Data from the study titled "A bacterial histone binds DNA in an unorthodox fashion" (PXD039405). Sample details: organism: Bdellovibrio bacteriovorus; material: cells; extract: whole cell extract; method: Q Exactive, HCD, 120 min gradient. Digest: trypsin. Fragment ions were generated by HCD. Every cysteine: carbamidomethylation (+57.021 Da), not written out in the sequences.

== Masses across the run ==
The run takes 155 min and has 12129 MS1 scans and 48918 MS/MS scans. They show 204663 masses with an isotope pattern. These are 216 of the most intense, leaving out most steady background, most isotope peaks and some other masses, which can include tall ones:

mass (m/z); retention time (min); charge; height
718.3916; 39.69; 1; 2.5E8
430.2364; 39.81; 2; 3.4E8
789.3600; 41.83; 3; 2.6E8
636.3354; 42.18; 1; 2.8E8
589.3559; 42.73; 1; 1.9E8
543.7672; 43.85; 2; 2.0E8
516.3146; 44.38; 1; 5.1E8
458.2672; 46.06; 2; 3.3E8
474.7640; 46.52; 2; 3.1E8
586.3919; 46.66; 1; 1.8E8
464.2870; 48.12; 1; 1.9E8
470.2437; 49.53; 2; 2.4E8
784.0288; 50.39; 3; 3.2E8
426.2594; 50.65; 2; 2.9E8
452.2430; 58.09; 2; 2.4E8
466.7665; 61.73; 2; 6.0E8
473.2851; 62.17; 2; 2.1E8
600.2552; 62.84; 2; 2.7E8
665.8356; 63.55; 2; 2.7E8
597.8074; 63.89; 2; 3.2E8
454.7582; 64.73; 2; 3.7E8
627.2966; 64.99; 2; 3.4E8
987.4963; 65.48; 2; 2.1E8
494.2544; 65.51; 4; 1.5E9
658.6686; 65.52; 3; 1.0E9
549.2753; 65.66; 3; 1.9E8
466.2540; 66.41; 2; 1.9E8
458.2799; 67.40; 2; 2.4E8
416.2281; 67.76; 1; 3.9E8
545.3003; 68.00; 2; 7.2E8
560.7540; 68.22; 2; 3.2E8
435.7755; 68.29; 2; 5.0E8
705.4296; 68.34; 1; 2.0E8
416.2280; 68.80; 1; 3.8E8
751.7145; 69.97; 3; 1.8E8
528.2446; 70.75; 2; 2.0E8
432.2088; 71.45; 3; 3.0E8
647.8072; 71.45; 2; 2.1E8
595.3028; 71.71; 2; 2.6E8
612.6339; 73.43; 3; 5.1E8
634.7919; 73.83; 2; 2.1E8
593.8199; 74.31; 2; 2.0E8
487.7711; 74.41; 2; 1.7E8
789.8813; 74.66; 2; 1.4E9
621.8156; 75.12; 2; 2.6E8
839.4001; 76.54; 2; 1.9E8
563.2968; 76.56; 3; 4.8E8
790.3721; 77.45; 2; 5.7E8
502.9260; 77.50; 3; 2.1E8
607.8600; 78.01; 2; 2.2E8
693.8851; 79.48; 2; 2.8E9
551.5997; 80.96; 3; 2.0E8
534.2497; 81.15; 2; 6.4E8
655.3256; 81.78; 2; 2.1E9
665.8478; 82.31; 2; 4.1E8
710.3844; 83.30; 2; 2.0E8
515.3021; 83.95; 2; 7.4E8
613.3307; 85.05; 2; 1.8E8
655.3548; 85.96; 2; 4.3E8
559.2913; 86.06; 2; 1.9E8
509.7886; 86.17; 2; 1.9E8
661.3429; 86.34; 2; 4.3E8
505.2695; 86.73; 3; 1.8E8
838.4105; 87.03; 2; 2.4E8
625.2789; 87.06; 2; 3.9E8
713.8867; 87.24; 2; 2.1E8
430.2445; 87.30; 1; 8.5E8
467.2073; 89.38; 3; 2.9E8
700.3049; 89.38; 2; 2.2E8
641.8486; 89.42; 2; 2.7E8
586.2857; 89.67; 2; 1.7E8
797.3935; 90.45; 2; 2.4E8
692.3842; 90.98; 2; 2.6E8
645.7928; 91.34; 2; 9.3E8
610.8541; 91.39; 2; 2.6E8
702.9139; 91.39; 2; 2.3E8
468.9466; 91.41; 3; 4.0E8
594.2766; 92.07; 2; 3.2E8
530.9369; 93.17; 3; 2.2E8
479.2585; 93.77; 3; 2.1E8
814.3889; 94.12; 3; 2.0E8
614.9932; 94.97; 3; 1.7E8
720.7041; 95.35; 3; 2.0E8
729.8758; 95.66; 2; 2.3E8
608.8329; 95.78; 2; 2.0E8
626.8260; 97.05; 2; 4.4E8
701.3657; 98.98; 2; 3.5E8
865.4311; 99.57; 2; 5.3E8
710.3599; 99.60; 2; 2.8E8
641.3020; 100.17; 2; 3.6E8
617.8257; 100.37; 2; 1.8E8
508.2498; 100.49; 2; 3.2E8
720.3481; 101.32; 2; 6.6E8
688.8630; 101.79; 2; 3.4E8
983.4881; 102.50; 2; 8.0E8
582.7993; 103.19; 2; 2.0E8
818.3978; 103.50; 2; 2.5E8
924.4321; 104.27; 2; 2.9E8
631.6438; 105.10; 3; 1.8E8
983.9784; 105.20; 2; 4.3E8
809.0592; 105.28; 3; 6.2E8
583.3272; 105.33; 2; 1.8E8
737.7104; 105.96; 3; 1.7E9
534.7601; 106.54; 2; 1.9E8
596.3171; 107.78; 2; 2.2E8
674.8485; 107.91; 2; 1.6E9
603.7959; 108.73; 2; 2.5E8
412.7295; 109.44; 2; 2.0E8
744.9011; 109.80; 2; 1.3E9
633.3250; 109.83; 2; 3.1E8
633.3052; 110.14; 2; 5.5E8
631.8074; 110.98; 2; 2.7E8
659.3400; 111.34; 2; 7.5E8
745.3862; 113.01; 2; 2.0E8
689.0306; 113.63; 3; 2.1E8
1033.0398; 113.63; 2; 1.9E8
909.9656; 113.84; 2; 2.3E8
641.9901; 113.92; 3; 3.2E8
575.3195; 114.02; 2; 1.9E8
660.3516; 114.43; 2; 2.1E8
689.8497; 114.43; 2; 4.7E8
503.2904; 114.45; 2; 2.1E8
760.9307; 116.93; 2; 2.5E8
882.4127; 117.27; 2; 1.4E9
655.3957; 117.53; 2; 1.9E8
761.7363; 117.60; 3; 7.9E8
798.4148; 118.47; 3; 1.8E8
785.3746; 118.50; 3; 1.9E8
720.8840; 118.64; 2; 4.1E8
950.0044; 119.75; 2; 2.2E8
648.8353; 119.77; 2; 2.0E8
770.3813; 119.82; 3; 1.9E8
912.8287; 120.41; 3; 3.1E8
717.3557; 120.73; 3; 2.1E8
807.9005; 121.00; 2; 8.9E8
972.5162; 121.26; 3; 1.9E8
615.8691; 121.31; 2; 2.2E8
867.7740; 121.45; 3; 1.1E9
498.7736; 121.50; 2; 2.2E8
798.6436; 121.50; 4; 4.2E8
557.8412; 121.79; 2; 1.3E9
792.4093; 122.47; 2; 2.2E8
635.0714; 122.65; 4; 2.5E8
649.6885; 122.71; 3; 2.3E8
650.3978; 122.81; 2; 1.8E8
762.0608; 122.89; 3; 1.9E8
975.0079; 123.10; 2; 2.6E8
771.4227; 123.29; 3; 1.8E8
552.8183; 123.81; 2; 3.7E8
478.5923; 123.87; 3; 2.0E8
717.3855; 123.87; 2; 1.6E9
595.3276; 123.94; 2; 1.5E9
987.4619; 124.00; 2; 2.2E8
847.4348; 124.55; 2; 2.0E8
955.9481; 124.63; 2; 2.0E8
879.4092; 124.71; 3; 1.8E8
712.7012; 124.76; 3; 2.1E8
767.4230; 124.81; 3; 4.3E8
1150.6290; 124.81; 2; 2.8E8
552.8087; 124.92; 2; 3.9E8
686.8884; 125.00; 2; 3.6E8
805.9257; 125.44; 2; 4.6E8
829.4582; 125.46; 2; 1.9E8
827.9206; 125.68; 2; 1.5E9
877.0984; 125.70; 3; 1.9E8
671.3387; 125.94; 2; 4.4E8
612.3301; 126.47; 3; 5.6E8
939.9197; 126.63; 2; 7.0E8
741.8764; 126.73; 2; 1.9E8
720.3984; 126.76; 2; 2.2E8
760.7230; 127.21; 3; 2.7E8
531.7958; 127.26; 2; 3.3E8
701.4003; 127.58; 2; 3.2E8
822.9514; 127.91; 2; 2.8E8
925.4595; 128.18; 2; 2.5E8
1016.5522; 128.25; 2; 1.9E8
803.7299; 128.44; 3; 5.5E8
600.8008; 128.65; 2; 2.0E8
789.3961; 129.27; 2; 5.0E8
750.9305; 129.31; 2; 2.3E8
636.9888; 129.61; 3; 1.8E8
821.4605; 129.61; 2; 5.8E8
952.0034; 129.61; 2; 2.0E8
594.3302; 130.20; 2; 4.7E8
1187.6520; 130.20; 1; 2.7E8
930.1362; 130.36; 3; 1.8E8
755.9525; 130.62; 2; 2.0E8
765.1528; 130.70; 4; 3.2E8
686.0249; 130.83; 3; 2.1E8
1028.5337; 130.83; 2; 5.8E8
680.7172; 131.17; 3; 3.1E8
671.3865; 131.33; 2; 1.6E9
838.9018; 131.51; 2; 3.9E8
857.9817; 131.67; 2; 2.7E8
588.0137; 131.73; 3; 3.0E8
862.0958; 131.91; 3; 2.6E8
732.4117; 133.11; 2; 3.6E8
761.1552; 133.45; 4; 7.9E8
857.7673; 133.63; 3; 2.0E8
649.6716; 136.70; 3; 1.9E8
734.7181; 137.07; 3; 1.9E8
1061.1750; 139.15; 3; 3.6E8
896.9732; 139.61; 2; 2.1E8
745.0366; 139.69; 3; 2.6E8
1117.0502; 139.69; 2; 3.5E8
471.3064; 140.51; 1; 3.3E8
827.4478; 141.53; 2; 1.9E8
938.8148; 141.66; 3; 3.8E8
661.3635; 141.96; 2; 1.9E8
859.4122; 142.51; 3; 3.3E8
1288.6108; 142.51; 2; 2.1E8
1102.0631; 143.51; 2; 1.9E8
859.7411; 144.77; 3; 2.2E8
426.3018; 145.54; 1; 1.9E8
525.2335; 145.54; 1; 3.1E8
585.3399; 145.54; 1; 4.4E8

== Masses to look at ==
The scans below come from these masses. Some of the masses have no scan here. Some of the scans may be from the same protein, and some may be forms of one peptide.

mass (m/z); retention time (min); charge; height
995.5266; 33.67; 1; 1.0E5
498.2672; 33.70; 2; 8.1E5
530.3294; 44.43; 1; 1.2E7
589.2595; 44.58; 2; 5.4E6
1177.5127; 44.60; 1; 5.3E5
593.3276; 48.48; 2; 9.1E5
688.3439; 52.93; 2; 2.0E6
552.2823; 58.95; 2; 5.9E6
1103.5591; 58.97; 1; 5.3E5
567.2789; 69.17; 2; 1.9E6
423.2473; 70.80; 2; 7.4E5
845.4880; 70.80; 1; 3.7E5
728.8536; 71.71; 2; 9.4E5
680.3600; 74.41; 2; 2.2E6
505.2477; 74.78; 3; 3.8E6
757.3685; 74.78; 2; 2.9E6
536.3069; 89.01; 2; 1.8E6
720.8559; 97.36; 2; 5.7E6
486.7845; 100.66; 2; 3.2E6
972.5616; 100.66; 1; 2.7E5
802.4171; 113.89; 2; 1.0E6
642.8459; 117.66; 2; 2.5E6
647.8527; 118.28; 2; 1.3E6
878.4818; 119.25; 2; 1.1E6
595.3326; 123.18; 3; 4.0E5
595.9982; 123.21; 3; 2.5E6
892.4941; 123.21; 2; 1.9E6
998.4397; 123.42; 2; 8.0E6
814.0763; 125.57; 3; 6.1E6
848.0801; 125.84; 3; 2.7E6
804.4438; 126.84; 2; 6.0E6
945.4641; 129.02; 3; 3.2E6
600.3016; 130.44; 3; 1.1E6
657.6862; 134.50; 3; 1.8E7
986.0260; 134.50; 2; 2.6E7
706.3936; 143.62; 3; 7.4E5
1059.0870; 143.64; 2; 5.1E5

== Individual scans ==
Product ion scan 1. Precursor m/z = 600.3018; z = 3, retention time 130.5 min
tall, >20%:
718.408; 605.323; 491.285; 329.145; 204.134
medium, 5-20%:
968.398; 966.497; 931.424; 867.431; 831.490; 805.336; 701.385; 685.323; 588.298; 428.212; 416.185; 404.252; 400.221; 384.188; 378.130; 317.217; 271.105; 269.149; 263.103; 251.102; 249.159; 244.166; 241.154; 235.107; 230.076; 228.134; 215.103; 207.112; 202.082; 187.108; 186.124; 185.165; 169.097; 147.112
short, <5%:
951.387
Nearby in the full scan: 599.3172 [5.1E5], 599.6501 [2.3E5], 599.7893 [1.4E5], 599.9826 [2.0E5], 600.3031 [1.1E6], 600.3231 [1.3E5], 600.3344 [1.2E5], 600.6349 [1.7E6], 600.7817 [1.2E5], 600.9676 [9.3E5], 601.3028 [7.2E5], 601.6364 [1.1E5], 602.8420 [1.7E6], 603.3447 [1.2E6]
Best match: VDNVFDDYILNSSIGK, probability 0.99
Source protein: tRNA 2-selenouridine synthase (selU, Q6MK43)
Interpreted peaks: y1 147.112 | y2-H2O 186.124 | a2 187.108 | internal NS 202.082 | y2 204.134 | b2 215.103 | internal LN 228.134 | internal DN 230.076 | internal FD-CO 235.107 | internal FD 263.103 | y3 317.217 | b3 329.145 | internal FDD 378.130 | a4 400.221 | y4 404.252 | b4 428.212 | y5 491.285 | y6-NH3 588.298 | y6 605.323 | y7-NH3 701.385 | y7 718.408 | b7 805.336 | y8 831.490 | b8 968.398

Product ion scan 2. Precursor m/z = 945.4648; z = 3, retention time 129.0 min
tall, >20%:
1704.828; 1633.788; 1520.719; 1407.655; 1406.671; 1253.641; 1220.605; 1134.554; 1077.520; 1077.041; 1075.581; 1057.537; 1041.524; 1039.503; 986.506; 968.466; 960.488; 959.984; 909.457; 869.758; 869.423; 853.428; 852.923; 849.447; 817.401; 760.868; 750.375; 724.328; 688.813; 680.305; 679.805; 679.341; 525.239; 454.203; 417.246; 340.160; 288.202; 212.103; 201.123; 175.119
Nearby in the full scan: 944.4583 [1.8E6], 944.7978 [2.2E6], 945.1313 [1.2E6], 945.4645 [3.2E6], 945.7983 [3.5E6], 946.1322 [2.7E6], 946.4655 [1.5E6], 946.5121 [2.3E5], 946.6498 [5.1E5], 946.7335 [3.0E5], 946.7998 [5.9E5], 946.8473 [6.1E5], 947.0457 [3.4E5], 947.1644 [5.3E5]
Best match: MPAFSGDATSVAGTTALTLADSGVAAGTYK with an M+3 precursor, probability 0.60
Source protein: Phage related tail fibre protein (Bd2565, Q6MK48), if the peptide is right
Interpreted peaks: y9 853.428 | y10 968.466 | y11 1039.503 | y13 1253.641

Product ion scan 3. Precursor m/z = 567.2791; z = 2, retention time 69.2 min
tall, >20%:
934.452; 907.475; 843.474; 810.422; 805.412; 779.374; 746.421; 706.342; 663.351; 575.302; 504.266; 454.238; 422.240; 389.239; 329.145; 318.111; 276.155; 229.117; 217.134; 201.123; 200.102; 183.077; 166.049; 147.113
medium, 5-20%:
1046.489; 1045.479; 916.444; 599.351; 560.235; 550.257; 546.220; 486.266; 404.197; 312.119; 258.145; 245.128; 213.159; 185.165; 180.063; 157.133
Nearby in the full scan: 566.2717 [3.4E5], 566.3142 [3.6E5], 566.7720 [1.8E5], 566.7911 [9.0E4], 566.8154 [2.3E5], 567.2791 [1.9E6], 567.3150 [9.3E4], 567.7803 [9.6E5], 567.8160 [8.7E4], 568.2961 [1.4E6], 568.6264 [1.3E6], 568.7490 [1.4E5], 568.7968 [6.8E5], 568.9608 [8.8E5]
Best match: AQEVMADLEK, probability 0.99
Source protein: tRNA 2-selenouridine synthase (selU, Q6MK43)
Interpreted peaks: y1 147.113 | b2-NH3 183.077 | b2 200.102 | internal EV-CO 201.123 | internal EV 229.117 | y2-H2O 258.145 | y2 276.155 | b3-NH3 312.119 | internal MAD 318.111 | b3 329.145 | y3 389.239 | y4 504.266 | y5 575.302 | y6 706.342 | y7 805.412 | y8-H2O 916.444 | y8 934.452 | y9-NH3 1045.479

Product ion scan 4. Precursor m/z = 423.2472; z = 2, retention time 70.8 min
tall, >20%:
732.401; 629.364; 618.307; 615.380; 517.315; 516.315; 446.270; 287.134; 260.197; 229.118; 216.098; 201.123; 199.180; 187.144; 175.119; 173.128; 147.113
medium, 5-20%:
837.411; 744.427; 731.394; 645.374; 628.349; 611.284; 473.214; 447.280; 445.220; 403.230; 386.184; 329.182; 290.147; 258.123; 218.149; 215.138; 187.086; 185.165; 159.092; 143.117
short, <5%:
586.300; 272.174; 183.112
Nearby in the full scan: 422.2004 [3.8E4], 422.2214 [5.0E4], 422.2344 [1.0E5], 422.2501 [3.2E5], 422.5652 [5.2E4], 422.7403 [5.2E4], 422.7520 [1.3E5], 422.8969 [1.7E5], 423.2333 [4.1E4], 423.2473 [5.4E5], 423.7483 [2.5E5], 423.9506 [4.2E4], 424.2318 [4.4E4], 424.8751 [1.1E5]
Best match: ISQAWLK, probability 0.99
Source protein: tRNA 2-selenouridine synthase (selU, Q6MK43)
Interpreted peaks: y1 147.113 | imm(W) 159.092 | a2 173.128 | b2-H2O 183.112 | b2 201.123 | internal SQ 216.098 | internal AW 258.123 | y2 260.197 | internal SQA 287.134 | b3 329.182 | internal QAW 386.184 | y3 446.270 | internal SQAW 473.214 | y4 517.315 | b5 586.300 | y5-NH3 628.349 | y5 645.374 | y6 732.401

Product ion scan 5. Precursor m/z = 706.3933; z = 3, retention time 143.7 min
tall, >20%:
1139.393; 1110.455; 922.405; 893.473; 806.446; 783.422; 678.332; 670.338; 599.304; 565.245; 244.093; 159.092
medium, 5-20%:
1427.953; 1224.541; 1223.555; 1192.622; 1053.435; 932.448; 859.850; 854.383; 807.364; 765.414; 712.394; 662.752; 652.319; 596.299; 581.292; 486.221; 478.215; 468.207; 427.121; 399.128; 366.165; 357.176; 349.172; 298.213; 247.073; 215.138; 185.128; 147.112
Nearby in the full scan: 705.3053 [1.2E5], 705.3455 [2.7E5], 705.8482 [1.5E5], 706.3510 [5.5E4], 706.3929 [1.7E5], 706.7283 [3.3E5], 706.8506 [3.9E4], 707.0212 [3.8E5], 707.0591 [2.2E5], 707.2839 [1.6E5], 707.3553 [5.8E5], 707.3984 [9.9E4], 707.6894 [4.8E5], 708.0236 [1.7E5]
Best match: NEIITQILWLSPLFSNTK, probability 0.90
Source protein: Uncharacterized protein (Bd2876, Q6MJA5)
Interpreted peaks: y1 147.112 | imm(W) 159.092 | b2 244.093 | b3 357.176 | y5 596.299 | y13-NH3²⁺ 765.414 | y7 806.446 | y8 893.473 | y10 1192.622
Likely also present: ELQDIIAILGMDELSESDK [z=3] - y3 349.172 | y4 478.215 | b4 486.221 | y5 565.245 | b5 599.304 | y6 678.332 | b7 783.422 | y8 922.405 | y9 1053.435 | y10 1110.455

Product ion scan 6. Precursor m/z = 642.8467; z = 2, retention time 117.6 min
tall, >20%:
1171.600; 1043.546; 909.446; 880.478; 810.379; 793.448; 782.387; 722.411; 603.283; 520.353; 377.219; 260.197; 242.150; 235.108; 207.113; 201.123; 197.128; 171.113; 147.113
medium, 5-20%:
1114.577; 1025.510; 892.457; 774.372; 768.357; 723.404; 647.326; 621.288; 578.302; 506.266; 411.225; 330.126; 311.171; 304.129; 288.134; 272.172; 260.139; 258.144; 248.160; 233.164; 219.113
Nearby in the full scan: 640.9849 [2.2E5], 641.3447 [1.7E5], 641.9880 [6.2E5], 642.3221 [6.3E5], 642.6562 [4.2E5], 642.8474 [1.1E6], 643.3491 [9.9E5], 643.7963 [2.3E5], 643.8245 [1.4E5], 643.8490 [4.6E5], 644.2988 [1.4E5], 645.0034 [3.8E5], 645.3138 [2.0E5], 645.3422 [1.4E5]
Best match: LGAYSASDFLLK, probability 0.99
Source protein: Phage related tail fibre protein (Bd2565, Q6MK48)
Interpreted peaks: y1 147.113 | b2 171.113 | internal AY-CO 207.113 | internal AY 235.108 | b3 242.150 | y2 260.197 | y4 520.353 | y6 722.411 | y7 793.448 | y8 880.478 | y9 1043.546 | y10 1114.577 | y11 1171.600

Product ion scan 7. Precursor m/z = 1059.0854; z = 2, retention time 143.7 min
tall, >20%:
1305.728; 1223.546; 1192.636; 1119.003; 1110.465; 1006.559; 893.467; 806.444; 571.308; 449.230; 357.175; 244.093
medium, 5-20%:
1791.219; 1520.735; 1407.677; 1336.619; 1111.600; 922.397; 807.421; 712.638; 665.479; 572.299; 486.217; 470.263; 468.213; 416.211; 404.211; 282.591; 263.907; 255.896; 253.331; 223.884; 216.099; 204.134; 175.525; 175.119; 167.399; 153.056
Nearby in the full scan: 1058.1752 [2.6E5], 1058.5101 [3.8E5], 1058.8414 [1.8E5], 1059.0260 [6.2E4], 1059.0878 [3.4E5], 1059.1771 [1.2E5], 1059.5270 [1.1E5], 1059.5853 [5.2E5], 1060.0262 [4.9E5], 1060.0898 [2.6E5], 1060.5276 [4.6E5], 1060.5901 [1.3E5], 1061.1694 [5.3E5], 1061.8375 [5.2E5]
Same neutral mass as scan 5, in a different charge state and at about the same time. Recurring here: scan 5's b2, b3, y7, y8 and y10.
Best match: NEIITQILWLSPLFSNTK, probability 0.99
Source protein: Uncharacterized protein (Bd2876, Q6MJA5)
Interpreted peaks: a2 216.099 | b2 244.093 | b3 357.175 | y4 449.230 | b4 470.263 | b5 571.308 | y7 806.444 | y8 893.467 | y9 1006.559 | b9 1111.600 | y10 1192.636 | y11 1305.728
Likely also present: ELQDIIAILGMDELSESDK [z=2] - b4 486.217 | y8 922.397 | y10 1110.465 | y11 1223.546 | y13 1407.677

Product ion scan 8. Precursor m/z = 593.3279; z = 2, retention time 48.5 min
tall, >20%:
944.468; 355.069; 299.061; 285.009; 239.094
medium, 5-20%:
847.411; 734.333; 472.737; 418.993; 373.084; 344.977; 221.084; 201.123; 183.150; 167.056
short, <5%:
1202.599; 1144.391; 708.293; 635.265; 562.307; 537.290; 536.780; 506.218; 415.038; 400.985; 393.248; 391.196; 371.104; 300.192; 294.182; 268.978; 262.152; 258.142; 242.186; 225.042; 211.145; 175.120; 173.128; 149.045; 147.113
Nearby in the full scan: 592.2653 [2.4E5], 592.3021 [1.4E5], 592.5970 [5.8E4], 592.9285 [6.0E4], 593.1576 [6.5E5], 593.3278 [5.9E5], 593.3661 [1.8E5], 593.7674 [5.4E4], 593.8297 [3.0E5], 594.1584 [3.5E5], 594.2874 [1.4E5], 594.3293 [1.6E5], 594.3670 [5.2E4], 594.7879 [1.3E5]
Best match: IKPLVEDESR, probability 0.99
Source protein: tRNA 2-selenouridine synthase (selU, Q6MK43)
Interpreted peaks: y1 175.120 | b2 242.186 | y2 262.152 | y3 391.196 | y8²⁺ 472.737 | y4 506.218 | y9²⁺ 536.780 | y5 635.265 | y6 734.333 | y7 847.411 | y8 944.468

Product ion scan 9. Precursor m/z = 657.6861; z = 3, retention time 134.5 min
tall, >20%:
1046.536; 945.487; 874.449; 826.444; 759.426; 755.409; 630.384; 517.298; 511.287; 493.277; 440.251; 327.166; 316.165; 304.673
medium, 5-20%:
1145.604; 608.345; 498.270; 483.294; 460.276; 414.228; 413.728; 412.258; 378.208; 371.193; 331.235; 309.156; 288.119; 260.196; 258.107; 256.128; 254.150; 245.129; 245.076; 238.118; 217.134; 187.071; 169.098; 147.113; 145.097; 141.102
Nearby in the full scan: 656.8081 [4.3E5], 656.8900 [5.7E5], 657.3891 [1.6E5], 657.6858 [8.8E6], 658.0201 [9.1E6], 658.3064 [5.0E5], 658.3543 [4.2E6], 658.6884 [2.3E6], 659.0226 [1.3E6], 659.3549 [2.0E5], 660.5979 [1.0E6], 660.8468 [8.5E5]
Best match: PASALAPFAVTADELGEALK, probability 0.90
Source protein: Fumarylacetoacetate hydrolase family protein (Bd0294, Q6MR07)
Interpreted peaks: a2 141.102 | y1 147.113 | b2 169.098 | internal AD 187.071 | internal PF-CO 217.134 | b3-H2O 238.118 | internal DE 245.076 | internal PF 245.129 | b3 256.128 | internal GEA 258.107 | y2 260.196 | internal TAD 288.119 | b4-H2O 309.156 | internal APF 316.165 | b4 327.166 | y3 331.235 | internal LGEA 371.193 | a5 412.258 | b5 440.251 | y4 460.276 | a6 483.294 | b6-H2O 493.277 | b6 511.287 | y5 517.298 | b7 608.345 | y6 630.384 | b8 755.409 | y7 759.426 | b9 826.444 | y8 874.449 | y9 945.487 | y10 1046.536 | y11 1145.604

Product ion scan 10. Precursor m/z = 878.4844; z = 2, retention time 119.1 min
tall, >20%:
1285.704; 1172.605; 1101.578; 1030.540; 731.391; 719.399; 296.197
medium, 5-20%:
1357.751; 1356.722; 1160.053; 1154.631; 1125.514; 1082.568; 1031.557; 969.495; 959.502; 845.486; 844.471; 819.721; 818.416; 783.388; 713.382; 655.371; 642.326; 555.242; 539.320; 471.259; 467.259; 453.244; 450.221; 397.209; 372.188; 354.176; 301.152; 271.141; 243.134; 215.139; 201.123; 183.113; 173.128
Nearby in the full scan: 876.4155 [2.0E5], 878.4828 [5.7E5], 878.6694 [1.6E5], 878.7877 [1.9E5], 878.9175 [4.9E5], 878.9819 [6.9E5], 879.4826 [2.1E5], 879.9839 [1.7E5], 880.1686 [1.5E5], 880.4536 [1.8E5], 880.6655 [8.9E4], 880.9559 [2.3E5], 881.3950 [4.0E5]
Best match: VTAGAALAAADIPALDTSK, probability 0.90
Source protein: Phage related tail fibre protein (Bd2565, Q6MK48)
Interpreted peaks: a2 173.128 | b2-H2O 183.113 | b2 201.123 | internal AGAA 271.141 | internal TAGA 301.152 | internal ADIP 397.209 | y4 450.221 | b6-H2O 453.244 | b6 471.259 | b8 655.371 | y7-H2O 713.382 | y7 731.391 | y8 844.471 | y9 959.502 | y10 1030.540 | y11 1101.578 | y12 1172.605 | y13 1285.704 | y14 1356.722

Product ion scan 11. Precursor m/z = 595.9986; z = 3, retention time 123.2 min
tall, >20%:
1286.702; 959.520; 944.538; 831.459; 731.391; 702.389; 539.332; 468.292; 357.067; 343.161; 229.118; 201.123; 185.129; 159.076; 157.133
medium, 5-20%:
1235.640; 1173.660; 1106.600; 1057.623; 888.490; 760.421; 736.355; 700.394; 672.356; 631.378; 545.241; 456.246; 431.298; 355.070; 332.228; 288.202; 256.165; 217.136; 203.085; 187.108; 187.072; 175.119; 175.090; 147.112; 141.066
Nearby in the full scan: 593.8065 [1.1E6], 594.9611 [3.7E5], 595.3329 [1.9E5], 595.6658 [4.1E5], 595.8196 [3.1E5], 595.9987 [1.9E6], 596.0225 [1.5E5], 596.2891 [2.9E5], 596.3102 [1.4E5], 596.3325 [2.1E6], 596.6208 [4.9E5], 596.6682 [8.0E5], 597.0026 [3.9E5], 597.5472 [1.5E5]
Best match: VTAGAALVAADIPALDTSK with an M+2 precursor, probability 0.60
Source protein: Phage related tail fibre protein (Bd2565, Q6MK48), if the peptide is right
Interpreted peaks: y1 147.112 | b2 201.123 | y7 731.391 | y9 959.520

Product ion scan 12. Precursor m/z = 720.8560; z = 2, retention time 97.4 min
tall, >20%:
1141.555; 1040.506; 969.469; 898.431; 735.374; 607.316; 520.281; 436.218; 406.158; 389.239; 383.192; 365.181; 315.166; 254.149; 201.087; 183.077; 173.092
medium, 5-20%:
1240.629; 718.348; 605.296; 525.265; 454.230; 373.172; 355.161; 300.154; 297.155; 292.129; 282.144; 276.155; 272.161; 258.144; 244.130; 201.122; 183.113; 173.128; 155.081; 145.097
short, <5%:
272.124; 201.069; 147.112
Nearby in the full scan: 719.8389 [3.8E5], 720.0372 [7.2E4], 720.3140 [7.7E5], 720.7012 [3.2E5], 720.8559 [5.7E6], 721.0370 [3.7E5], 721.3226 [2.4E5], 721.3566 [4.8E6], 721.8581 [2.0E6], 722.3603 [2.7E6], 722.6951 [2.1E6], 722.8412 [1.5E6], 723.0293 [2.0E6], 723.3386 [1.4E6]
Best match: EAVTAAYQSMLEK, probability 0.99
Source protein: Putative periplasmic protein cpxP (Bd0880, Q6MPH4)
Interpreted peaks: y1 147.112 | a2 173.092 | internal VT-CO 173.128 | b2-H2O 183.077 | internal VT-H2O 183.113 | b2 201.087 | internal VT 201.122 | internal TAA 244.130 | y2-H2O 258.144 | a3 272.161 | y2 276.155 | b3-H2O 282.144 | internal YQ 292.129 | b3 300.154 | b4-H2O 383.192 | y3 389.239 | b5-H2O 454.230 | y4 520.281 | b6-H2O 525.265 | y5 607.316 | y6-NH3 718.348 | y6 735.374 | y7 898.431 | y8 969.469 | y9 1040.506 | y10 1141.555 | y11 1240.629

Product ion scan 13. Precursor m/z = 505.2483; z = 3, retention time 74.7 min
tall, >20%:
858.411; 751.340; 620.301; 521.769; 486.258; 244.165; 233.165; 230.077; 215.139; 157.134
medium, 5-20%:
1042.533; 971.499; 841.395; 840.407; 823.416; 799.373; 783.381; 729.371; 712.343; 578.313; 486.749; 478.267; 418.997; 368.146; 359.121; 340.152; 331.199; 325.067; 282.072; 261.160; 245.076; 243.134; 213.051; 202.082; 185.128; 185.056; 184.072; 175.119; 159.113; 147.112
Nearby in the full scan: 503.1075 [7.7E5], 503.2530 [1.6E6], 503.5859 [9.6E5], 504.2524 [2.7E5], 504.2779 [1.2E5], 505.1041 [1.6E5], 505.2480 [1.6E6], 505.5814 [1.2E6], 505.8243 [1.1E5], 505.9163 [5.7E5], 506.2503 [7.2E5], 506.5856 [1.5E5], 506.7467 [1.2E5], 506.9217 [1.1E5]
Best match: NDEIALENHFSPK, probability 0.99
Source protein: Putative periplasmic protein cpxP (Bd0880, Q6MPH4)
Interpreted peaks: y1 147.112 | internal IA-CO 157.134 | internal IA 185.128 | a2 202.082 | b2-NH3 213.051 | internal EI-CO 215.139 | b2 230.077 | internal EI 243.134 | y2 244.165 | internal DE 245.076 | y3 331.199 | b3 359.121 | y4 478.267 | y8²⁺ 486.258 | y9²⁺ 521.769 | y10²⁺ 578.313 | y6-NH3 712.343 | y6 729.371 | y7-H2O 840.407 | y7-NH3 841.395 | y7 858.411 | y8 971.499 | y9 1042.533

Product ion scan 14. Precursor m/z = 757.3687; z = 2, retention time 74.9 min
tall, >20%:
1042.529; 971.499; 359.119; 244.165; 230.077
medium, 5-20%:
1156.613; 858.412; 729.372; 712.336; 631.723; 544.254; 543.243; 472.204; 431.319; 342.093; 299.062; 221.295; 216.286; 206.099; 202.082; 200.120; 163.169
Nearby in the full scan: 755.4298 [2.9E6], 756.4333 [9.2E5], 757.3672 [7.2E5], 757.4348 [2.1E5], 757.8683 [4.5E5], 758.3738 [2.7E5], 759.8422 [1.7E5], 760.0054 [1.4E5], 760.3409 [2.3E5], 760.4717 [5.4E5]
Same neutral mass as scan 13, at another charge and at about the same time. Recurring here: that scan's b2, b3, y2, y6, y7, y8 and y9.
Best match: NDEIALENHFSPK, probability 0.99
Source protein: Putative periplasmic protein cpxP (Bd0880, Q6MPH4)
Interpreted peaks: a2 202.082 | b2 230.077 | y2 244.165 | b3-NH3 342.093 | b3 359.119 | b4 472.204 | b5 543.243 | y6-NH3 712.336 | y6 729.372 | y7 858.412 | y8 971.499 | y9 1042.529

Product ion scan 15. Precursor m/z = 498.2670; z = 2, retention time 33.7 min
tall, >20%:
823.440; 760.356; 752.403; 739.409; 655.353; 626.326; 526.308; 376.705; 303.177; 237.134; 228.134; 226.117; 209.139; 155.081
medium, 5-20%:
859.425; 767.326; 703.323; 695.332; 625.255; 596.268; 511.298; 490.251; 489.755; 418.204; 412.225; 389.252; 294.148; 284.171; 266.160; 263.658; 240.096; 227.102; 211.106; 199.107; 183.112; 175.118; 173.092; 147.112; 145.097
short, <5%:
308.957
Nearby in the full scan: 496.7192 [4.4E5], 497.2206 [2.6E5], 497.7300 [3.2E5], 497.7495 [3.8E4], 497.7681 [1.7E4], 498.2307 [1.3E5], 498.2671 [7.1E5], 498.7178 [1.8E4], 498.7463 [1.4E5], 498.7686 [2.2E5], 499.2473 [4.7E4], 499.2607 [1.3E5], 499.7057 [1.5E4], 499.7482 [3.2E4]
Best match: ATAPEHTIR, probability 0.99
Source protein: Uncharacterized protein (Bd2876, Q6MJA5)
Interpreted peaks: a2 145.097 | b2-H2O 155.081 | b2 173.092 | y1 175.118 | internal PE-CO 199.107 | b3-H2O 226.117 | internal PE 227.102 | y4²⁺ 263.658 | y6²⁺ 376.705 | y3 389.252 | y7²⁺ 412.225 | prec-NH3²⁺ 489.755 | y4 526.308 | y5 655.353 | y6 752.403 | y7 823.440

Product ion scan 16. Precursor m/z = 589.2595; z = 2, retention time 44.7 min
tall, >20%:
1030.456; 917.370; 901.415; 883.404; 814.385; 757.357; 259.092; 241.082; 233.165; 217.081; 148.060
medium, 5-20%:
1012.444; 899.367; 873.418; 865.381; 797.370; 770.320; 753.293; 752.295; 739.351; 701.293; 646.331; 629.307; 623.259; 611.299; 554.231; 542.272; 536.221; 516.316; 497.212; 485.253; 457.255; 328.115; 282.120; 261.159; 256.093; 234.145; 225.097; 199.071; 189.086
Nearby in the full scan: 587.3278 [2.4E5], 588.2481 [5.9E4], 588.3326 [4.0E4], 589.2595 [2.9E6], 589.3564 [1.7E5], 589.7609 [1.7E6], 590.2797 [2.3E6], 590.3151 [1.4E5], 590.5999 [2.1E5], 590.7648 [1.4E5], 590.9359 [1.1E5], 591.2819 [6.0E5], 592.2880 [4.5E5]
Best match: LFSHGSQGSEE, probability 0.99
Source protein: Putative periplasmic protein cpxP (Bd0880, Q6MPH4)
Interpreted peaks: y1 148.060 | internal SE-CO 189.086 | internal SE-H2O 199.071 | internal SE 217.081 | internal SH 225.097 | a2 233.165 | y2-H2O 259.092 | b2 261.159 | internal SHG 282.120 | a4 457.255 | b4 485.253 | b5 542.272 | b6-H2O 611.299 | b6 629.307 | b7-H2O 739.351 | b7 757.357 | b8 814.385 | a9 873.418 | b9-H2O 883.404 | b9 901.415 | y9 917.370 | b10-H2O 1012.444 | b10 1030.456

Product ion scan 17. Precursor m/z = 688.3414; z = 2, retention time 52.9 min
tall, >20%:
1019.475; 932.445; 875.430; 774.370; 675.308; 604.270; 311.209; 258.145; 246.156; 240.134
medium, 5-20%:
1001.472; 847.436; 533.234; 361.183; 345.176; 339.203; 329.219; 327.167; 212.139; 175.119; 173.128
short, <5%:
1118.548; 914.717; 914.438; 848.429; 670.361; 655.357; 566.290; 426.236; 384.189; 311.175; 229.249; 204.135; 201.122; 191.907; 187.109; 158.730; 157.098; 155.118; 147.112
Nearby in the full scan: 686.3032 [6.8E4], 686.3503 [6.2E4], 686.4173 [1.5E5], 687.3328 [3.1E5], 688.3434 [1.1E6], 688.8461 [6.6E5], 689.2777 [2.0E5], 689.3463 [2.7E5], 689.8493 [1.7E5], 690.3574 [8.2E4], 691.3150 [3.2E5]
Best match: VGTVSGTVAAGDDAR, probability 0.99
Source protein: Phage related tail fibre protein (Bd2565, Q6MK48)
Interpreted peaks: b2 157.098 | internal TV-CO 173.128 | y1 175.119 | internal VS 187.109 | internal TV 201.122 | b3-H2O 240.134 | y2 246.156 | b3 258.145 | b4-H2O 339.203 | internal GTVS 345.176 | y3 361.183 | b5-H2O 426.236 | y5 533.234 | y6 604.270 | y7 675.308 | y8 774.370 | y9 875.430 | y10-H2O 914.438 | y10 932.445 | y11-H2O 1001.472 | y11 1019.475 | y12 1118.548

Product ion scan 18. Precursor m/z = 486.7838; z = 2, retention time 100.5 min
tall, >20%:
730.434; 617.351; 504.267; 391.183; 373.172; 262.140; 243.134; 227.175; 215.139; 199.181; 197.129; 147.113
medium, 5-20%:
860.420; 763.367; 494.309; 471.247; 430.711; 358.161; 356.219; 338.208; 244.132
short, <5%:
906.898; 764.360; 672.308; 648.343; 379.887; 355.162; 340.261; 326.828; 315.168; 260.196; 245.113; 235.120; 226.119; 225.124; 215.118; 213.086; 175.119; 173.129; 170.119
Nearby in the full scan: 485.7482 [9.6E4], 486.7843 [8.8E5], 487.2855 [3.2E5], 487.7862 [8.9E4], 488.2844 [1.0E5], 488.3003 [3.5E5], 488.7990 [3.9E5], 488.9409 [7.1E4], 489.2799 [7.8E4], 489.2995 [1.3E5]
Best match: EILLLEDK, probability 0.99
Source protein: tRNA 2-selenouridine synthase (selU, Q6MK43)
Interpreted peaks: y1 147.113 | internal IL-CO 199.181 | a2 215.139 | b2-H2O 225.124 | internal IL 227.175 | b2 243.134 | y2-H2O 244.132 | y2-NH3 245.113 | y2 262.140 | b3-H2O 338.208 | internal ILL 340.261 | b3 356.219 | internal LED 358.161 | y3-H2O 373.172 | y3 391.183 | internal LLED 471.247 | y4 504.267 | y5 617.351 | y6 730.434

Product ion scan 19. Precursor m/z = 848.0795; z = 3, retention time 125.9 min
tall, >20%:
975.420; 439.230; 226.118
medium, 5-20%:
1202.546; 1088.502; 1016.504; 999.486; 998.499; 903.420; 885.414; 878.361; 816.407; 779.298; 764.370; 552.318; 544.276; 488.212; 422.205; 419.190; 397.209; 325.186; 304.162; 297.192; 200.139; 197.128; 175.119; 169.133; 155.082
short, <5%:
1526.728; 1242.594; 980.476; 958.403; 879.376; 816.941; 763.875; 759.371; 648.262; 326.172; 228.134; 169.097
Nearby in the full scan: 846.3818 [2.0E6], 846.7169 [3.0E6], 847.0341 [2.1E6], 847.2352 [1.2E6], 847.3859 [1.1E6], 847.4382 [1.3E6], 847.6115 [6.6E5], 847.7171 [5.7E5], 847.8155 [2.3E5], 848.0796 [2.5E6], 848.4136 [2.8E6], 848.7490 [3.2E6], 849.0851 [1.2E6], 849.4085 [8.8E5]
Best match: APVEFSQGSIPGAVNLPVMNDDER, probability 0.99
Source protein: tRNA 2-selenouridine synthase (selU, Q6MK43)
Interpreted peaks: internal PG 155.082 | b2 169.097 | internal PV-CO 169.133 | y1 175.119 | internal PV 197.128 | internal NL-CO 200.139 | internal PGA 226.118 | internal NL 228.134 | y2 304.162 | internal NLP 325.186 | internal PVE 326.172 | b4 397.209 | y3 419.190 | internal PGAVN 439.230 | y8²⁺ 488.212 | b5 544.276 | internal PGAVNL 552.318 | y5 648.262 | b7 759.371 | y14²⁺ 763.875 | y14²⁺ 13C 764.370 | y6 779.298 | y7 878.361 | b9-H2O 885.414 | b9 903.420 | y8-NH3 958.403 | y8 975.420 | b10-H2O 998.499 | b10-NH3 999.486 | b10 1016.504 | y9 1088.502 | y10 1202.546 | y14 1526.728

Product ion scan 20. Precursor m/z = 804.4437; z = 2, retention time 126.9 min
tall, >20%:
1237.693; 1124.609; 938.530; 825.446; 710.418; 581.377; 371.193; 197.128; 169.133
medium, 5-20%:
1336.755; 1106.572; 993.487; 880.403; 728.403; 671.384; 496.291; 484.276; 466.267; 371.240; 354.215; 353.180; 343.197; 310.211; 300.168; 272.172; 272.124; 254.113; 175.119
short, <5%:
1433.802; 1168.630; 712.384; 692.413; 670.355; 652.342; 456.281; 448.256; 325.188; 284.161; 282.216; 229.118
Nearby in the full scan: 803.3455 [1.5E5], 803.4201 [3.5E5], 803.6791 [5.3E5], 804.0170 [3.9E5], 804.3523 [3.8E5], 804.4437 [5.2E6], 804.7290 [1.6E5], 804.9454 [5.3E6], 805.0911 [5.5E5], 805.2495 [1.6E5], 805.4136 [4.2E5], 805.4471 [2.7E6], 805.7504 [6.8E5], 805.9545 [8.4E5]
Best match: SSPVIWIDEPLPVR, probability 0.99
Source protein: tRNA 2-selenouridine synthase (selU, Q6MK43)
Interpreted peaks: internal PV-CO 169.133 | y1 175.119 | internal PV 197.128 | internal ID 229.118 | b3-H2O 254.113 | b3 272.124 | internal SPV 284.161 | internal IW 300.168 | internal PVI 310.211 | a4 343.197 | b4-H2O 353.180 | y3-NH3 354.215 | b4 371.193 | y3 371.240 | a5 456.281 | b5-H2O 466.267 | b5 484.276 | internal PVIW 496.291 | y5 581.377 | b6-H2O 652.342 | b6 670.355 | y6-H2O 692.413 | y6 710.418 | y7 825.446 | y8 938.530 | y9 1124.609 | y10 1237.693 | y11 1336.755 | y12 1433.802

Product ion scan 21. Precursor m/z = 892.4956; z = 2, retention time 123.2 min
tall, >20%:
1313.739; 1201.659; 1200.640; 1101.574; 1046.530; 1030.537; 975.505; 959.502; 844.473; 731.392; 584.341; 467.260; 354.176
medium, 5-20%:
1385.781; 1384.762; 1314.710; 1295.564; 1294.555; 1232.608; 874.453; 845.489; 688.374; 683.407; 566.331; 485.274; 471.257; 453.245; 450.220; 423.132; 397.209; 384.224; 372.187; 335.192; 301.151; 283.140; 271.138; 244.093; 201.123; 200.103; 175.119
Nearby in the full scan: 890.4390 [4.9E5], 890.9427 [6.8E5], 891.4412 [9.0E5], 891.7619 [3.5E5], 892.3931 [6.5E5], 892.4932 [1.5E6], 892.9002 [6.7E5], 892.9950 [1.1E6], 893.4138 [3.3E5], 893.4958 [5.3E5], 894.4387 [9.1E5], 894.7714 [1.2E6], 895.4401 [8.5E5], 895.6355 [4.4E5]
Best match: VTAGAALVAADIPALDTSK, probability 0.99
Source protein: Phage related tail fibre protein (Bd2565, Q6MK48)
Interpreted peaks: internal AGA 200.103 | b2 201.123 | internal AGAA 271.138 | internal TAGA 301.151 | y3 335.192 | internal ADIP 397.209 | y4 450.220 | b6-H2O 453.245 | b6 471.257 | b7-H2O 566.331 | b7 584.341 | b8 683.407 | y7 731.392 | y8 844.473 | y9 959.502 | y10 1030.537 | y11 1101.574 | y12 1200.640 | y13 1313.739 | y14 1384.762
Likely also present: FDCEWATWANGTAVR [z=2] - y1 175.119 | b3 423.132 | y7 688.374 | y8 874.453 | y10 1046.530 | y11 1232.608

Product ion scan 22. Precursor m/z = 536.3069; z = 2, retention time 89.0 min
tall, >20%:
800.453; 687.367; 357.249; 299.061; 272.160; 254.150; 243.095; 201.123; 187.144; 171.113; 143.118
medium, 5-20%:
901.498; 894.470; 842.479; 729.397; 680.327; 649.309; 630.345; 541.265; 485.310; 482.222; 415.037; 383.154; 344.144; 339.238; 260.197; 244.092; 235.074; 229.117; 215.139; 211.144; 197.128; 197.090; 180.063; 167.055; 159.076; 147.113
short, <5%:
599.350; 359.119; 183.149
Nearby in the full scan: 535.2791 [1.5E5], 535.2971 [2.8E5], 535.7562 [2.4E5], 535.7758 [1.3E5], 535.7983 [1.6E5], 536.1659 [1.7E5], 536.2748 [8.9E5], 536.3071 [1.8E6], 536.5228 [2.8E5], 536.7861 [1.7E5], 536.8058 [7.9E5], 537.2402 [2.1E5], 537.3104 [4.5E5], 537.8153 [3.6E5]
Best match: GLTIGGTDPLK, probability 0.99
Source protein: Phage related tail fibre protein (Bd2565, Q6MK48)
Interpreted peaks: a2 143.118 | y1 147.113 | internal GT 159.076 | b2 171.113 | internal PL-CO 183.149 | internal LT-CO 187.144 | internal LT-H2O 197.128 | internal PL 211.144 | internal LT 215.139 | b3-H2O 254.150 | y2 260.197 | b3 272.160 | y3-H2O 339.238 | y3 357.249 | y6 630.345 | y7 687.367 | y8 800.453 | y9 901.498

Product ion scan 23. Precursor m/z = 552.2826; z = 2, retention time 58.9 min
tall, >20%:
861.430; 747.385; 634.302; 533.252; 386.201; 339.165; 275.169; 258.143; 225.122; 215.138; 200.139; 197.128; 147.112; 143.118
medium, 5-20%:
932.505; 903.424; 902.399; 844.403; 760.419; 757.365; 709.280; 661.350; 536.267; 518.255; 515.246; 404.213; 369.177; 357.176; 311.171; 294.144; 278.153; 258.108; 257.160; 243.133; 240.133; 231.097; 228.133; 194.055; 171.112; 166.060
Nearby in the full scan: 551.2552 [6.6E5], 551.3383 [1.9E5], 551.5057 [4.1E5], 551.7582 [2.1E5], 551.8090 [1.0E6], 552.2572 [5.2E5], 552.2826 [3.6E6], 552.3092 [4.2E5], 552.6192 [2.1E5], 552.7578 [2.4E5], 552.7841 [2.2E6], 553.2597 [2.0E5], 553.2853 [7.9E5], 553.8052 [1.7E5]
Best match: ELNLTEEQK, probability 0.99
Source protein: Putative periplasmic protein cpxP (Bd0880, Q6MPH4)
Interpreted peaks: y1 147.112 | internal LN-CO 200.139 | a2 215.138 | b2-H2O 225.122 | internal LN 228.133 | internal TE 231.097 | b2 243.133 | y2-H2O 257.160 | internal EQ 258.108 | y2-NH3 258.143 | y2 275.169 | b3-H2O 339.165 | b3 357.176 | y3-H2O 386.201 | y3 404.213 | y4-H2O 515.246 | y4 533.252 | y5 634.302 | y6 747.385 | y7-NH3 844.403 | y7 861.430

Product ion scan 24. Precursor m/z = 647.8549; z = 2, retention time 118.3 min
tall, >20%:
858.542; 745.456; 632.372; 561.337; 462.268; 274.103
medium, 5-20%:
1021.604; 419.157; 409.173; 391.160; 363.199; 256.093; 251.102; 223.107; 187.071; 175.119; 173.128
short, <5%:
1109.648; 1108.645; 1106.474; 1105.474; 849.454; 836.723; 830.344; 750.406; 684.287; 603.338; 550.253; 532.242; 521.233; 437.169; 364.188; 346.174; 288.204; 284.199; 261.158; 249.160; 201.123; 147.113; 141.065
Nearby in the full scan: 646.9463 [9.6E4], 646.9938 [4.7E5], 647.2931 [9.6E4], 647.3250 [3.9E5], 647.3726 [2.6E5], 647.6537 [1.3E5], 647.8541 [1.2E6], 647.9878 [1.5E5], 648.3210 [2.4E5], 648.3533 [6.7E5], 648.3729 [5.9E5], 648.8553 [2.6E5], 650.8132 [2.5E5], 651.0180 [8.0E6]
Best match: ADSYILAVVTSR, probability 0.99
Source protein: Uncharacterized protein (Bd2876, Q6MJA5)
Interpreted peaks: internal VT-CO 173.128 | y1 175.119 | b2 187.071 | internal VT 201.123 | internal SY-CO 223.107 | internal SY 251.102 | b3-H2O 256.093 | b3 274.103 | internal LAV 284.199 | y3-NH3 346.174 | y3 363.199 | internal SYI 364.188 | a4 409.173 | b4-H2O 419.157 | b4 437.169 | y4 462.268 | b5-H2O 532.242 | b5 550.253 | y5 561.337 | y6 632.372 | y7 745.456 | y8 858.542 | y9 1021.604 | y10 1108.645 | y10 13C 1109.648

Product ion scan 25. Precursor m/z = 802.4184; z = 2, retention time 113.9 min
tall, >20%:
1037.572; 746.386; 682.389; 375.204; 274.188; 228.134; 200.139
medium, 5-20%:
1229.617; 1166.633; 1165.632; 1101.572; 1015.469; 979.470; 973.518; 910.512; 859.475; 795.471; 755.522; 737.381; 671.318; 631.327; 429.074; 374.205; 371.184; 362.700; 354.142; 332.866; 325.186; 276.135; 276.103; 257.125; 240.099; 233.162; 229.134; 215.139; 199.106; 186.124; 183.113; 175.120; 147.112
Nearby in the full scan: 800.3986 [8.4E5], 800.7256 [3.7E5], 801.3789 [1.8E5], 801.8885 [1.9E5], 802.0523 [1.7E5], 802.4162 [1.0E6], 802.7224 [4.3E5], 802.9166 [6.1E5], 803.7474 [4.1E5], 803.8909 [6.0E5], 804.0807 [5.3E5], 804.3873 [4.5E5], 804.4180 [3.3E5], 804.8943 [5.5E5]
Best match: NLFQQNIPLM(+15.99)DVR, probability 0.99
Source protein: tRNA 2-selenouridine synthase (selU, Q6MK43)
Interpreted peaks: y1 175.120 | a2 200.139 | b2 228.134 | internal QQ 257.125 | y2 274.188 | internal FQ 276.135 | internal NIP 325.186 | b3 375.204 | b5 631.327 | y6-CH4SO 682.389 | y6 746.386 | y7-CH4SO 795.471 | y7 859.475 | y8 973.518 | y9-CH4SO 1037.572 | y9 1101.572 | y10-CH4SO 1165.632 | y10-CH4SO 13C 1166.633 | y10 1229.617

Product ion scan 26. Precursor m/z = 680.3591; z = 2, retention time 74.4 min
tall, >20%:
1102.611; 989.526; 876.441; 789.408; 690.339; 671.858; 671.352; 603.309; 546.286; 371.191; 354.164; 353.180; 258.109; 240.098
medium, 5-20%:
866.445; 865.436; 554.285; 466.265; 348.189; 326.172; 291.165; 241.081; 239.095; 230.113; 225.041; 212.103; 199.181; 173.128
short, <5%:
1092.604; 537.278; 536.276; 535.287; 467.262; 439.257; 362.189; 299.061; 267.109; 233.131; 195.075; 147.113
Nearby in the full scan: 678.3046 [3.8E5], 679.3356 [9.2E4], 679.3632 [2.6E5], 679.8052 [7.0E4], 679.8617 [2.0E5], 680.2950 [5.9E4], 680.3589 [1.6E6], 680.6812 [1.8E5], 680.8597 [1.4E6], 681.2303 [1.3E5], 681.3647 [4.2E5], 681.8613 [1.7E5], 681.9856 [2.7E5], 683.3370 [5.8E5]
Best match: QELISVSGPTGSGK, probability 0.99
Source protein: tRNA 2-selenouridine synthase (selU, Q6MK43)
Interpreted peaks: y1 147.113 | a2 230.113 | b2-H2O 240.098 | b2-NH3 241.081 | b2 258.109 | y3 291.165 | y4 348.189 | b3-H2O 353.180 | b3-NH3 354.164 | b3 371.191 | b4-H2O 466.265 | y6 546.286 | b5-NH3 554.285 | y7 603.309 | prec-H2O²⁺ 671.352 | prec-H2O²⁺ 13C 671.858 | y8 690.339 | y9 789.408 | y10 876.441 | y11 989.526 | y12 1102.611

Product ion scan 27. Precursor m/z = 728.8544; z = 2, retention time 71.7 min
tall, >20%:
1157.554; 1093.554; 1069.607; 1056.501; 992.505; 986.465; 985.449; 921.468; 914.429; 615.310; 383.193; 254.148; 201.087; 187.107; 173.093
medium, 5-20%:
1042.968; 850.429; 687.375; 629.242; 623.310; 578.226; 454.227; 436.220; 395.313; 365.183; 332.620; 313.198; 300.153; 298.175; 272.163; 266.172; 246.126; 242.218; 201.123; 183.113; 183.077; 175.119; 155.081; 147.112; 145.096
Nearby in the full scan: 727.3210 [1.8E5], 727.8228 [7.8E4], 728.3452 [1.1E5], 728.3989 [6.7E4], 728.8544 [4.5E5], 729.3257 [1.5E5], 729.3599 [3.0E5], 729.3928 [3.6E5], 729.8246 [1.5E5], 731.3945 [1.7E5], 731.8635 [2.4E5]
Compared with scan 12, this peptide measures about 16.00 Da heavier. The peaks in common include that scan's b2, b3 and y1. Moved by the same mass: that scan's y5 to 623.310, y7 to 914.429, y8 to 985.449, y9 to 1056.501, y10 to 1157.554.
Best match: EAVTAAYQSM(+15.99)LEK, probability 0.99
Source protein: Putative periplasmic protein cpxP (Bd0880, Q6MPH4)
Interpreted peaks: y1 147.112 | a2 173.093 | b2-H2O 183.077 | internal VT-H2O 183.113 | b2 201.087 | internal VT 201.123 | a3 272.163 | b3 300.153 | b4-H2O 383.193 | b5-H2O 454.227 | y5 623.310 | y7-CH4SO 850.429 | y7 914.429 | y8-CH4SO 921.468 | y8 985.449 | y9-CH4SO 992.505 | y9 1056.501 | y10-CH4SO 1093.554 | y10 1157.554

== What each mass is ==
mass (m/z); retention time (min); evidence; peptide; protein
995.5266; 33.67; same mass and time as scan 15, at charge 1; ATAPEHTIR; Uncharacterized protein (Q6MJA5)
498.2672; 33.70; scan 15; ATAPEHTIR; Uncharacterized protein (Q6MJA5)
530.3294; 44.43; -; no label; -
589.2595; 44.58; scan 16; LFSHGSQGSEE; Putative periplasmic protein cpxP (Q6MPH4)
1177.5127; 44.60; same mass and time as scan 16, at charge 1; LFSHGSQGSEE; Putative periplasmic protein cpxP (Q6MPH4)
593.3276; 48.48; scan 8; IKPLVEDESR; selU
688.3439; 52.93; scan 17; VGTVSGTVAAGDDAR; Phage related tail fibre protein (Q6MK48)
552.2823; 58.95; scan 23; ELNLTEEQK; Putative periplasmic protein cpxP (Q6MPH4)
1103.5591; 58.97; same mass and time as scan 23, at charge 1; ELNLTEEQK; Putative periplasmic protein cpxP (Q6MPH4)
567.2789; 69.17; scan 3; AQEVMADLEK; selU
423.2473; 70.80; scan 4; ISQAWLK; selU
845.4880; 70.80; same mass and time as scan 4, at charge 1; ISQAWLK; selU
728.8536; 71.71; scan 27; EAVTAAYQSM(+15.99)LEK; Putative periplasmic protein cpxP (Q6MPH4)
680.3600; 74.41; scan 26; QELISVSGPTGSGK; selU
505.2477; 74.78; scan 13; NDEIALENHFSPK; Putative periplasmic protein cpxP (Q6MPH4)
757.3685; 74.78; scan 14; NDEIALENHFSPK; Putative periplasmic protein cpxP (Q6MPH4)
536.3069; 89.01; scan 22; GLTIGGTDPLK; Phage related tail fibre protein (Q6MK48)
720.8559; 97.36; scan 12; EAVTAAYQSMLEK; Putative periplasmic protein cpxP (Q6MPH4)
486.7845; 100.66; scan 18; EILLLEDK; selU
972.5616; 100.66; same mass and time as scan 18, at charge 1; EILLLEDK; selU
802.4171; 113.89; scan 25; NLFQQNIPLM(+15.99)DVR; selU
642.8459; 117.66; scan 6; LGAYSASDFLLK; Phage related tail fibre protein (Q6MK48)
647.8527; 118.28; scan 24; ADSYILAVVTSR; Uncharacterized protein (Q6MJA5)
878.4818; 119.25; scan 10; VTAGAALAAADIPALDTSK; Phage related tail fibre protein (Q6MK48)
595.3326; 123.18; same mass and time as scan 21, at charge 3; VTAGAALVAADIPALDTSK; Phage related tail fibre protein (Q6MK48)
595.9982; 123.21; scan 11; VTAGAALVAADIPALDTSK with an M+2 precursor (uncertain); Phage related tail fibre protein (Q6MK48), if the peptide is right
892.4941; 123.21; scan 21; VTAGAALVAADIPALDTSK; Phage related tail fibre protein (Q6MK48)
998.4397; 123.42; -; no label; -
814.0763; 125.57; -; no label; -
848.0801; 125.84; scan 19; APVEFSQGSIPGAVNLPVMNDDER; selU
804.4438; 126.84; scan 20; SSPVIWIDEPLPVR; selU
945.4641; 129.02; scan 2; MPAFSGDATSVAGTTALTLADSGVAAGTYK with an M+3 precursor (uncertain); Phage related tail fibre protein (Q6MK48), if the peptide is right
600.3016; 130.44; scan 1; VDNVFDDYILNSSIGK; selU
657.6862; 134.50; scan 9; PASALAPFAVTADELGEALK; Fumarylacetoacetate hydrolase family protein (Q6MR07)
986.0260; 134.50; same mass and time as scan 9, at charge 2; PASALAPFAVTADELGEALK; Fumarylacetoacetate hydrolase family protein (Q6MR07)
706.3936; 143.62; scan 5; NEIITQILWLSPLFSNTK; Uncharacterized protein (Q6MJA5)
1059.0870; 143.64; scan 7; NEIITQILWLSPLFSNTK; Uncharacterized protein (Q6MJA5)

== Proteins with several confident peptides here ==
- Scans 1, 3, 4, 8, 18, 19, 20, 25 and 26: 9 peptides of tRNA 2-selenouridine synthase (selU, Q6MK43). These scans cover residues 13-49, 107-113, 144-157, 203-210, 215-224, 241-270 and 312-321 of its 379 residues.
- Scans 5, 7, 15 and 24: 3 peptides of Uncharacterized protein (Bd2876, Q6MJA5). These scans cover residues 176-184 and 192-221 of its 223 residues.
- Scans 6, 10, 17, 21 and 22: 5 peptides of Phage related tail fibre protein (Bd2565, Q6MK48). These scans cover residues 174-185, 242-256, 601-619, 778-796 and 932-942 of its 1164 residues. Scans 2 and 11 may belong here too.
- Scans 12, 13, 14, 16, 23 and 27: 4 peptides of Putative periplasmic protein cpxP (Bd0880, Q6MPH4). These scans cover residues 32-44, 48-56, 95-107 and 134-144 of its 144 residues.